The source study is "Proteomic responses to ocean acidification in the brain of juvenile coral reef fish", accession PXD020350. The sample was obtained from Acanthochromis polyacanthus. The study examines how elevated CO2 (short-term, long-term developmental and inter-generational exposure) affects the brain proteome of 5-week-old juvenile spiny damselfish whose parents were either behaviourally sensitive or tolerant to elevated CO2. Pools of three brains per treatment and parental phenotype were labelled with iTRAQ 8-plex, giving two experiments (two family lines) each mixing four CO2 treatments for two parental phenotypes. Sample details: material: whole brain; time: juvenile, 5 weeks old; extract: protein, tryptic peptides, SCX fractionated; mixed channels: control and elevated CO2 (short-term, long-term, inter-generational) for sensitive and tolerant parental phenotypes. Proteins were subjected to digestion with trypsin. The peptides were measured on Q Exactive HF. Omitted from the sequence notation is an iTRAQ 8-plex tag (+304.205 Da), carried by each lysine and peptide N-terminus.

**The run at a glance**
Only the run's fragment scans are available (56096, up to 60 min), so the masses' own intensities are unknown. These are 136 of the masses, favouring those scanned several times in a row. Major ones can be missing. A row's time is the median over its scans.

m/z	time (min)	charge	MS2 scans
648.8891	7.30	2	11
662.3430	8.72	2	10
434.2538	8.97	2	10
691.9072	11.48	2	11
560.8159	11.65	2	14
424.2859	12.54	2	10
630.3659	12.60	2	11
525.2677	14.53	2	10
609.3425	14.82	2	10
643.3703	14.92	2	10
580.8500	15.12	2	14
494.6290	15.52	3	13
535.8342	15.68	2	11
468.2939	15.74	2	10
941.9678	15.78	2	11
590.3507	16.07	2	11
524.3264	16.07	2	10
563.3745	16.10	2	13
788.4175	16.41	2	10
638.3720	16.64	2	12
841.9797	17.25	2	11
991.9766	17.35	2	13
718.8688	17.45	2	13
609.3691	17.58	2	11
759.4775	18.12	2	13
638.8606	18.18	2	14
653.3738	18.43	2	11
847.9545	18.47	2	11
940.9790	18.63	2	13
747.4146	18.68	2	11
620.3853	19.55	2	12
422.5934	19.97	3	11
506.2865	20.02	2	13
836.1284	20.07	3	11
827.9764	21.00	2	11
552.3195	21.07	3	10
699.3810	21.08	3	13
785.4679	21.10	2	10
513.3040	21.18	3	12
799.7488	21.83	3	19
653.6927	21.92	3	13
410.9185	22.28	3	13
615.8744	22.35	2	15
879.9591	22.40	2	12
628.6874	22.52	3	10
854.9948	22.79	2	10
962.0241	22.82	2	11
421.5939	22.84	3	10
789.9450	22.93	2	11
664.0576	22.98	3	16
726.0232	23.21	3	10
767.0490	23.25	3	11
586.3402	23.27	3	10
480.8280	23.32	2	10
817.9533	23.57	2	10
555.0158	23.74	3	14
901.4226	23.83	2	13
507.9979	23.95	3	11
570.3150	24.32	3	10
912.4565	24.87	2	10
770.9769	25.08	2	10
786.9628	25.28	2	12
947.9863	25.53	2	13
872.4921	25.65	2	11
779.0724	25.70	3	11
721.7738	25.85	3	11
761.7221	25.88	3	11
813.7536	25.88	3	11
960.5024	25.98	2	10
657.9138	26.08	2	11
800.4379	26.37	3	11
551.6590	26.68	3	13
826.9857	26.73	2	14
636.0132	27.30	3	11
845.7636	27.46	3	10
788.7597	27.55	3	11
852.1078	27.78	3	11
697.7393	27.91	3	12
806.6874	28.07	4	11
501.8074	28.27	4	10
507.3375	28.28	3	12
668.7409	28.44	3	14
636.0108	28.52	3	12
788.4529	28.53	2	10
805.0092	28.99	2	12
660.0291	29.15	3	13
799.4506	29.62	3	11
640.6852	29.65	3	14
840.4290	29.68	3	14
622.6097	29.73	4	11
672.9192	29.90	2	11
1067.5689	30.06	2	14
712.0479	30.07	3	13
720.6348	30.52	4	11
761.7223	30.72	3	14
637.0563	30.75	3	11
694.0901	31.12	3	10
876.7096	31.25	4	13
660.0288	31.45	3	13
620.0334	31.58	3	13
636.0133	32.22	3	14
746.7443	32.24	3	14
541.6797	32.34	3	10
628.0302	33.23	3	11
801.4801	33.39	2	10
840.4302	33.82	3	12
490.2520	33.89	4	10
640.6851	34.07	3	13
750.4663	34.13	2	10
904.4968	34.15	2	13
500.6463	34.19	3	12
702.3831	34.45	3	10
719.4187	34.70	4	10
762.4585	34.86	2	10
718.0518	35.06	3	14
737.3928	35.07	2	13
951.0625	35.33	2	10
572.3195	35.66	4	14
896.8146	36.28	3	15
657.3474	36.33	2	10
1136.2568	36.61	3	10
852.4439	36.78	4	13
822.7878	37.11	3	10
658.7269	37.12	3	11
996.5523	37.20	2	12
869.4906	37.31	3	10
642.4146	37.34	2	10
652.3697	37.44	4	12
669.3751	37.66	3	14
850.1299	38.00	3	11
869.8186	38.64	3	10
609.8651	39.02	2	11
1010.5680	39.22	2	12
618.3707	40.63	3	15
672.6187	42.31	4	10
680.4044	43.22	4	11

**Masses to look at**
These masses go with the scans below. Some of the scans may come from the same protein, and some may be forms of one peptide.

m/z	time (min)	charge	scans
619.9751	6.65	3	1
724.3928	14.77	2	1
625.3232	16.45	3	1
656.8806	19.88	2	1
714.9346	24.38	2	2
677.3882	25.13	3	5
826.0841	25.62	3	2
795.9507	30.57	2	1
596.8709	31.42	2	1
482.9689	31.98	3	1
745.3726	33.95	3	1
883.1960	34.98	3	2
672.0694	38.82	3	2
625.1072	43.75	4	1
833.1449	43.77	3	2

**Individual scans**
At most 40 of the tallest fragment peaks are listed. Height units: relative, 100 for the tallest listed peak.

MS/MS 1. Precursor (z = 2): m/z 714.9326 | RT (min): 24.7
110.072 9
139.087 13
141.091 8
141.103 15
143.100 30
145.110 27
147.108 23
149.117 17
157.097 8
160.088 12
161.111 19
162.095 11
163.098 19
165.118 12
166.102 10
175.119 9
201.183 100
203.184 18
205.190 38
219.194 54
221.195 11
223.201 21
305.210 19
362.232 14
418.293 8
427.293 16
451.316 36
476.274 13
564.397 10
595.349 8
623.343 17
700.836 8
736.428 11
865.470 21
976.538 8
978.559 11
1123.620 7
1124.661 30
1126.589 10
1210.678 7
Ion assignments:
451.316  y1 +K
564.397  y2 +I
362.232  b1 +G
476.274  b2 +N
623.343  b3 +F
736.428  b4 +L
865.470  b5 +E
978.559  b6 +I
595.349  a3
305.210  cleaved tag
Proposed peptides:
- GNFLEIK | 99%
From: Chromodomain helicase DNA binding protein 4a (A0A3Q1H9G7)

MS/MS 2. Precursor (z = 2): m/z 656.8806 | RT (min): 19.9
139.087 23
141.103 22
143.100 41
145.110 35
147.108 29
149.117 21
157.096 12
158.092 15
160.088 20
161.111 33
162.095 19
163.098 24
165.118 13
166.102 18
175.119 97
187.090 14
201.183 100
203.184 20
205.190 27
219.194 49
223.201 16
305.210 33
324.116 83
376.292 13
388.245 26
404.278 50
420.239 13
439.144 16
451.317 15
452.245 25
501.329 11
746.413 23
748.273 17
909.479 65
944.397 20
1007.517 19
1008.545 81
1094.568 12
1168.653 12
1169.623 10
Ion assignments:
175.119  y1 +R
746.413  y8
909.479  y9 +Y
404.278  b1 +V
158.092  y1-17
376.292  a1
Proposed peptides:
- VYGAGLSSVR | 90%
From: 2-amino-3-ketobutyrate coenzyme A ligase, mitochondrial (A0A3Q1EFI8)

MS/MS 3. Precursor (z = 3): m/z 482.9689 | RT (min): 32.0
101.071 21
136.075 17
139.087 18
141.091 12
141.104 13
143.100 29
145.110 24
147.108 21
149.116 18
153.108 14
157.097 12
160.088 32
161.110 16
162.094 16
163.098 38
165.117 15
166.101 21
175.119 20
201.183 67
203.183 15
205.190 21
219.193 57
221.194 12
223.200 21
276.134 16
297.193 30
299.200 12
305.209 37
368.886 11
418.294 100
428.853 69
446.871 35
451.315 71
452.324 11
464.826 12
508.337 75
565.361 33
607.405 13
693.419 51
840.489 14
Ion assignments:
451.315  y1 +K
508.337  y2 +G
607.405  y3 +V
418.294  b1 +L
565.361  b2 +F
693.419  b3 +Q
840.489  b4 +F
101.071  Q immonium
305.209  cleaved tag
Proposed peptides:
- LFQFVGK | 99%
From: Vacuolar protein sorting-associated protein 18 homolog (A0A3Q1GBY4)

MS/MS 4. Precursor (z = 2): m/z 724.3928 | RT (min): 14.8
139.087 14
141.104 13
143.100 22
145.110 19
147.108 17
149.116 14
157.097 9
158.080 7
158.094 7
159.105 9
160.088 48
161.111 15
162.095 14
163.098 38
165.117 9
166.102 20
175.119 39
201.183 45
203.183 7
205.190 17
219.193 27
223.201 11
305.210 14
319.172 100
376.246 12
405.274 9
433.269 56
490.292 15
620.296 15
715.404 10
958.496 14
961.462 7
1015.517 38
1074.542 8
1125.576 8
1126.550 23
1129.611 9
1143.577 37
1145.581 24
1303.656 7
Ion assignments:
175.119  y1 +R
319.172  y3 +GS
620.296  y6 +SVD
958.496  y9 +PQI
1015.517  y10 +G
433.269  b1 +Q
490.292  b2 +G
715.404  b4 +PQ
1129.611  b8
158.094  y1-17
405.274  a1
305.210  cleaved tag
Proposed peptides:
- QGPQISVDGSR | 99%
From: 2-amino-3-ketobutyrate coenzyme A ligase, mitochondrial (A0A3Q1EFI8)

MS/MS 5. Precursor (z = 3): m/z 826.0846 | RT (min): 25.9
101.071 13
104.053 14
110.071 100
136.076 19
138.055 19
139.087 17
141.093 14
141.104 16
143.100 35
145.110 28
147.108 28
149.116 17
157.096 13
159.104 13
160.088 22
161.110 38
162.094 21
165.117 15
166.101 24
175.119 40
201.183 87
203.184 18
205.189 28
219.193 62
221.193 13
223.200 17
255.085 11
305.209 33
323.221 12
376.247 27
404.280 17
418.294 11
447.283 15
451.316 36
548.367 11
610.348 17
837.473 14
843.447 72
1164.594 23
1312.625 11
Ion assignments:
175.119  y1 +R
843.447  y8
1164.594  y11 +PSH
376.247  b1 +A
447.283  b2 +A
610.348  b3 +Y
837.473  b5 +LN
1312.625  b9
101.071  Q immonium
104.053  M immonium
110.071  H immonium
136.076  Y immonium
305.209  cleaved tag
Proposed peptides:
- AAYLNMTQDPSHPAMALNAR | 90%
From: a variant or close relative of Chromodomain helicase DNA binding protein 4a (A0A3Q1H9G7)

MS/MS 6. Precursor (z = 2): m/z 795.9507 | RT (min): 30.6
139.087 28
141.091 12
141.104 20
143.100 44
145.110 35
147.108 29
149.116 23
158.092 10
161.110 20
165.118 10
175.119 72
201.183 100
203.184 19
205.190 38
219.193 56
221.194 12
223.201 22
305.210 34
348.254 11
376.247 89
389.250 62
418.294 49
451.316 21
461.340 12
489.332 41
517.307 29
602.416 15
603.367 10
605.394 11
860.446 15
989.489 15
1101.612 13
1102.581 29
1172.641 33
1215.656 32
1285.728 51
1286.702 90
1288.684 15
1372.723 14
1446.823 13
Ion assignments:
175.119  y1 +R
389.250  y3 +TI
860.446  y7
989.489  y8 +E
1102.581  y9 +L
1215.656  y10 +L
376.247  b1 +A
489.332  b2 +L
602.416  b3 +L
158.092  y1-17
348.254  a1
461.340  a2
305.210  cleaved tag
Proposed peptides:
- ALLENELDTIR | 99%
From: 2-amino-3-ketobutyrate coenzyme A ligase, mitochondrial (A0A3Q1EFI8)

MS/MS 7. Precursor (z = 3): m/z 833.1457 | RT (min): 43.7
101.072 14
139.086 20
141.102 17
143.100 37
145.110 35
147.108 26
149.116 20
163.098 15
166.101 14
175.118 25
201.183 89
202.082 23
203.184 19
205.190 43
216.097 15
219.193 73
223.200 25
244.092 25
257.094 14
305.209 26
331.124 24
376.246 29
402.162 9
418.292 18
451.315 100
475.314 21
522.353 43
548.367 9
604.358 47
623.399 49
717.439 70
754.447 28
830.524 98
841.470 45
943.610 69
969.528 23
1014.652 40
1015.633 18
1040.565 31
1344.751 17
Ion assignments:
451.315  y1 +K
522.353  y2 +A
623.399  y3 +T
754.447  y4 +M
841.470  y5 +S
969.528  y6 +Q
1040.565  y7 +A
376.246  b1 +A
475.314  b2 +V
604.358  b3 +E
717.439  b4 +L
830.524  b5 +L
943.610  b6 +L
1014.652  b7 +A
1344.751  b10 +SNE
202.082  internal-SN
216.097  internal-QS
244.092  internal-NE
331.124  internal-SNE
402.162  internal-ASNE
101.072  Q immonium
305.209  cleaved tag
Proposed peptides:
- AVELLLASNEIAQSMTAK | 99%
From: 2-amino-3-ketobutyrate coenzyme A ligase, mitochondrial (A0A3Q1EFI8)

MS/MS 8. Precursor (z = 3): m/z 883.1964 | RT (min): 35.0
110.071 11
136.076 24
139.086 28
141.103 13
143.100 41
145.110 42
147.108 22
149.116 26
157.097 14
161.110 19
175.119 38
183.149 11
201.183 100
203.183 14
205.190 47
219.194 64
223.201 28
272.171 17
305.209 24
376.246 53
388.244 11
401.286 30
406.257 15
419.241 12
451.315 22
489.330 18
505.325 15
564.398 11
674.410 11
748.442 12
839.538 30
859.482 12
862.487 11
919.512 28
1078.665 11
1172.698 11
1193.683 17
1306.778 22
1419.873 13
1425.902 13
Ion assignments:
175.119  y1 +R
401.286  y3 +LL
839.538  y7
1425.902  y10 +GPK
376.246  b1 +A
489.330  b2 +L
674.410  b5 +GGA
859.482  b8 +AGG
136.076  Y immonium
305.209  cleaved tag
Proposed peptides:
- ALGGAAGGYTVGPKPLIDLLR | 90%
From: 2-amino-3-ketobutyrate coenzyme A ligase, mitochondrial (A0A3Q1EFI8)

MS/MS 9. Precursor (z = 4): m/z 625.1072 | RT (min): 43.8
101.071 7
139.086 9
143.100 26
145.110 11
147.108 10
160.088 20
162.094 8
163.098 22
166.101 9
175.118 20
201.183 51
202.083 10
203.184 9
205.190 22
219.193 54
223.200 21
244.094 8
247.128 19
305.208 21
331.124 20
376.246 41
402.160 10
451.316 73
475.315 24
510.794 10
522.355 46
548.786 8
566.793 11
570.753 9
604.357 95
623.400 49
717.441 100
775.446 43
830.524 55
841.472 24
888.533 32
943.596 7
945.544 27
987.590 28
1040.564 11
The same neutral mass as scan 7, at another charge and at about the same time. Recurring here: that scan's b3, b4, b5, y1, y2, y3, y5 and y7.
Ion assignments:
451.316  y1 +K
522.355  y2 +A
623.400  y3 +T
841.472  y5 +SM
1040.564  y7 +AQ
376.246  b1 +A
475.315  b2 +V
604.357  b3 +E
717.441  b4 +L
830.524  b5 +L
202.083  internal-SN
244.094  internal-NE
331.124  internal-SNE
402.160  internal-ASNE
101.071  Q immonium
305.208  cleaved tag
Proposed peptides:
- AVELLLASNEIAQSMTAK | 99%
From: 2-amino-3-ketobutyrate coenzyme A ligase, mitochondrial (A0A3Q1EFI8)

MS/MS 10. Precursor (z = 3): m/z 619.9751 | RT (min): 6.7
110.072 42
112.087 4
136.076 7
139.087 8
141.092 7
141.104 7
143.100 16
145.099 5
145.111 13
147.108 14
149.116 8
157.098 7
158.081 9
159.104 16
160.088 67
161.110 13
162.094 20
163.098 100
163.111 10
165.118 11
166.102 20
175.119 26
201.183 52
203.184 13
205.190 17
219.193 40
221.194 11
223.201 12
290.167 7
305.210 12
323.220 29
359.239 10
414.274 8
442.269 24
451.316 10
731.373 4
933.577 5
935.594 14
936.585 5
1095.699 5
Ion assignments:
175.119  y1 +R
359.239  y3 +LA
731.373  y6 +QED
442.269  b1 +H
290.167  b2^2 +H
414.274  a1
110.072  H immonium
112.087  R-17 immonium
136.076  Y immonium
305.210  cleaved tag
Proposed peptides:
- HHYEQQQEDLAR | 90%
From: Chromodomain helicase DNA binding protein 4a (A0A3Q1H9G7)

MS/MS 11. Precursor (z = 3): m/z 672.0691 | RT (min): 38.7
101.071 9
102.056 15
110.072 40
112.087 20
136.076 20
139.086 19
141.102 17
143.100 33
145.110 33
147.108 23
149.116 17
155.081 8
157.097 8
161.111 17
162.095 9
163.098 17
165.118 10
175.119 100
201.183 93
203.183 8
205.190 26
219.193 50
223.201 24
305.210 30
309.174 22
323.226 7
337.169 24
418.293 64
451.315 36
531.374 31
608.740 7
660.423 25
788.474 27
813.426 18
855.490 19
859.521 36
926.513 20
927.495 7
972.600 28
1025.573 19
Ion assignments:
175.119  y1 +R
418.293  b1 +L
531.374  b2 +L
660.423  b3 +E
788.474  b4 +Q
859.521  b5 +A
972.600  b6 +L
813.426  y6-17
926.513  y7-17
1025.573  y8-17
101.071  Q immonium
102.056  E immonium
112.087  R-17 immonium
305.210  cleaved tag
Proposed peptides:
- LLEQALVIEEQLRR | 99%
From: Chromodomain helicase DNA binding protein 4a (A0A3Q1H9G7)

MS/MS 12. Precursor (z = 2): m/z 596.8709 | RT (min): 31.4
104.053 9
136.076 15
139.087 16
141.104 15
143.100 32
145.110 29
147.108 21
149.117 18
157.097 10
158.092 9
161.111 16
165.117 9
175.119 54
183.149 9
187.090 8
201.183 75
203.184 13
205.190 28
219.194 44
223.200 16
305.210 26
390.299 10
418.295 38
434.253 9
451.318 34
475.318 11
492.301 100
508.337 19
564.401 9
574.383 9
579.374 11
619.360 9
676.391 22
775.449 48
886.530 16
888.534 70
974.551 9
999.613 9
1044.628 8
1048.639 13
Ion assignments:
175.119  y1 +R
619.360  y5
775.449  y7 +GV
418.295  b1 +I
475.318  b2 +G
574.383  b3 +V
158.092  y1-17
390.299  a1
104.053  M immonium
305.210  cleaved tag
Proposed peptides:
- IGVMSLIR | 99%
From: Chromodomain helicase DNA binding protein 4a (A0A3Q1H9G7)
Another precursor seems to contribute: QSGVPLLVLAGK [z=3] - y1 451.318, y2 508.337, y3 579.374, b4 676.391, b6 886.530, b7 999.613

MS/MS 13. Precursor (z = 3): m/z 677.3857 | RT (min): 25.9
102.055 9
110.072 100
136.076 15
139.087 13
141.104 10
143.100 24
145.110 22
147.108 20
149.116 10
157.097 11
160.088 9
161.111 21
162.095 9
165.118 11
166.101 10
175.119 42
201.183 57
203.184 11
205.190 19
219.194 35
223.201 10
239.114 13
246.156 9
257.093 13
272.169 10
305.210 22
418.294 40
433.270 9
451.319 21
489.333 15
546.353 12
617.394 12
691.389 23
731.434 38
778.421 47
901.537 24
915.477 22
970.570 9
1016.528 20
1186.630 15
Ion assignments:
175.119  y1 +R
691.389  y6
778.421  y7 +S
915.477  y8 +H
1016.528  y9 +T
1186.630  y11 +GI
418.294  b1 +L
489.333  b2 +A
546.353  b3 +G
617.394  b4 +A
731.434  b5 +N
901.537  b7 +IG
239.114  internal-TH
110.072  H immonium
305.210  cleaved tag
Proposed peptides:
- LAGANIGITHSGFVNVR | 99%
From: Vacuolar protein sorting-associated protein 18 homolog (A0A3Q1GBY4)

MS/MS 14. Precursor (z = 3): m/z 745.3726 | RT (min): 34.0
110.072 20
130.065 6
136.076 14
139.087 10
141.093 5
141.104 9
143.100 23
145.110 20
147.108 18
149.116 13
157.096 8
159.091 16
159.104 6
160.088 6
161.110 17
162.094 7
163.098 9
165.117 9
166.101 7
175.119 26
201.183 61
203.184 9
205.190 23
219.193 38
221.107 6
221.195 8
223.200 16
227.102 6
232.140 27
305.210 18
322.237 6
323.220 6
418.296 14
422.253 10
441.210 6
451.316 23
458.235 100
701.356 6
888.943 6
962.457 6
Ion assignments:
175.119  y1 +R
232.140  y2 +G
458.235  y4 +PE
962.457  y8
422.253  b5^2
701.356  b9^2
888.943  b12^2 +FLD
441.210  y4-17
221.107  y4-17^2
159.091  W immonium
305.210  cleaved tag
Proposed peptides:
- GRPLDNWEEFLDPEGR | 90%
From: TBC1 domain family member 15 (A0A3Q1HVE6)

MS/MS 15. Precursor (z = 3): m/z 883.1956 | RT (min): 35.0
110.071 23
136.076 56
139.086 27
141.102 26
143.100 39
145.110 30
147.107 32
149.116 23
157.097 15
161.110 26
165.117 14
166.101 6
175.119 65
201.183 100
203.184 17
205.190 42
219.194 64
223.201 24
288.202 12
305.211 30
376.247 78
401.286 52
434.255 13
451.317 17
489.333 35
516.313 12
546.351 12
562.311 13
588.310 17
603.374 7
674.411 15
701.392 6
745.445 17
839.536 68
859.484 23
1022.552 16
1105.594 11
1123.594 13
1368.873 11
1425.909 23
The same precursor as scan 8 and at about the same time. Shared peaks include that scan's b1, b2, b5, b8, y1, y3, y7 and y10.
Ion assignments:
175.119  y1 +R
288.202  y2 +L
401.286  y3 +L
516.313  y4 +D
839.536  y7 +PLI
1368.873  y9 +PK
1425.909  y10 +G
376.247  b1 +A
489.333  b2 +L
546.351  b3 +G
603.374  b4 +G
674.411  b5 +A
745.445  b6 +A
859.484  b8 +GG
1022.552  b9 +Y
1123.594  b10 +T
1105.594  b10-18
157.097  internal-VG
136.076  Y immonium
305.211  cleaved tag
Proposed peptides:
- ALGGAAGGYTVGPKPLIDLLR | 99%
From: 2-amino-3-ketobutyrate coenzyme A ligase, mitochondrial (A0A3Q1EFI8)

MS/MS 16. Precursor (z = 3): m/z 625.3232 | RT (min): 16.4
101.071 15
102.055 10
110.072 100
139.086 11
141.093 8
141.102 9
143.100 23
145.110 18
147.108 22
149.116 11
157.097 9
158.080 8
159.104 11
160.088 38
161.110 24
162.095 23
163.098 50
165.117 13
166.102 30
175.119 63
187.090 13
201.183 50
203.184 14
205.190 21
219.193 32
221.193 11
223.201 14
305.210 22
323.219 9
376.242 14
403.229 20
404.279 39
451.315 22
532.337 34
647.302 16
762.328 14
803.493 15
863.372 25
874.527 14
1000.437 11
Ion assignments:
175.119  y1 +R
403.229  y3 +ID
647.302  y5 +ED
762.328  y6 +D
863.372  y7 +T
1000.437  y8 +H
404.279  b1 +V
532.337  b2 +Q
803.493  b5 +ISA
874.527  b6 +A
101.071  Q immonium
102.055  E immonium
110.072  H immonium
305.210  cleaved tag
Proposed peptides:
- VQISAAHTDEDIDR | 99%
From: 2-amino-3-ketobutyrate coenzyme A ligase, mitochondrial (A0A3Q1EFI8)

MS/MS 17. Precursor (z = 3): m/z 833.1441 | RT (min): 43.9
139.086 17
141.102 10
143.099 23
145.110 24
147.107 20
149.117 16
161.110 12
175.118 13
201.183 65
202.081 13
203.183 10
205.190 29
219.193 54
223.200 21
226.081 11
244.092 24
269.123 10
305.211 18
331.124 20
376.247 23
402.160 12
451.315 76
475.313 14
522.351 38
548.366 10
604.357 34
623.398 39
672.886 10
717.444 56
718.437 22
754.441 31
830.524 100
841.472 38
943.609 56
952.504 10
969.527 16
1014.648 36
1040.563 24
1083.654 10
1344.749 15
Same precursor as scan 7 and at about the same time. The peaks in common include scan 7's b10, y1, y2, y3, y4, y5, y6 and y7.
Ion assignments:
451.315  y1 +K
522.351  y2 +A
623.398  y3 +T
754.441  y4 +M
841.472  y5 +S
969.527  y6 +Q
1040.563  y7 +A
376.247  b1 +A
475.313  b2 +V
604.357  b3 +E
717.444  b4 +L
830.524  b5 +L
943.609  b6 +L
1014.648  b7 +A
1344.749  b10 +SNE
952.504  y6-17
1083.654  b8-18
202.081  internal-SN
226.081  internal-NE-18
244.092  internal-NE
331.124  internal-SNE
402.160  internal-ASNE
305.211  cleaved tag
Proposed peptides:
- AVELLLASNEIAQSMTAK | 99%
From: 2-amino-3-ketobutyrate coenzyme A ligase, mitochondrial (A0A3Q1EFI8)

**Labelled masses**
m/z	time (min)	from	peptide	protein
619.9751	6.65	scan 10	HHYEQQQEDLAR	Chromodomain helicase DNA binding protein 4a (A0A3Q1H9G7)
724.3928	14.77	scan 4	QGPQISVDGSR	2-amino-3-ketobutyrate coenzyme A ligase, mitochondrial (A0A3Q1EFI8)
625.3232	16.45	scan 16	VQISAAHTDEDIDR	2-amino-3-ketobutyrate coenzyme A ligase, mitochondrial (A0A3Q1EFI8)
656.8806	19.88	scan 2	VYGAGLSSVR	2-amino-3-ketobutyrate coenzyme A ligase, mitochondrial (A0A3Q1EFI8)
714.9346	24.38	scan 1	GNFLEIK	Chromodomain helicase DNA binding protein 4a (A0A3Q1H9G7)
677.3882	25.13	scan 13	LAGANIGITHSGFVNVR	Vacuolar protein sorting-associated protein 18 homolog (A0A3Q1GBY4)
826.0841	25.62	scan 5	AAYLNMTQDPSHPAMALNAR	a variant or close relative of Chromodomain helicase DNA binding protein 4a (A0A3Q1H9G7)
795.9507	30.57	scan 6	ALLENELDTIR	2-amino-3-ketobutyrate coenzyme A ligase, mitochondrial (A0A3Q1EFI8)
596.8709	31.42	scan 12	IGVMSLIR	Chromodomain helicase DNA binding protein 4a (A0A3Q1H9G7)
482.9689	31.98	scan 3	LFQFVGK	Vacuolar protein sorting-associated protein 18 homolog (A0A3Q1GBY4)
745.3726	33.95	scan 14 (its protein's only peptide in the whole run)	GRPLDNWEEFLDPEGR	TBC1 domain family member 15 (A0A3Q1HVE6) (rests on one peptide)
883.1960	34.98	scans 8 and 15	ALGGAAGGYTVGPKPLIDLLR	2-amino-3-ketobutyrate coenzyme A ligase, mitochondrial (A0A3Q1EFI8)
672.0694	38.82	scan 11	LLEQALVIEEQLRR	Chromodomain helicase DNA binding protein 4a (A0A3Q1H9G7)
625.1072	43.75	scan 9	AVELLLASNEIAQSMTAK	2-amino-3-ketobutyrate coenzyme A ligase, mitochondrial (A0A3Q1EFI8)
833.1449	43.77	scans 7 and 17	AVELLLASNEIAQSMTAK	2-amino-3-ketobutyrate coenzyme A ligase, mitochondrial (A0A3Q1EFI8)

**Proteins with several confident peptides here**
- Scans 1, 5, 10, 11 and 12: 5 peptides of Chromodomain helicase DNA binding protein 4a (A0A3Q1H9G7) or of its close relatives.
- Scans 2, 4, 6, 7, 8, 9, 15, 16 and 17: 6 peptides of 2-amino-3-ketobutyrate coenzyme A ligase, mitochondrial (A0A3Q1EFI8). These scans cover residues 37-47, 62-72, 102-111, 274-294, 317-334 and 398-411 of its 427 residues.
- Scans 3 and 13: 2 peptides of Vacuolar protein sorting-associated protein 18 homolog (A0A3Q1GBY4). These scans cover residues 24-40 and 232-238 of its 982 residues.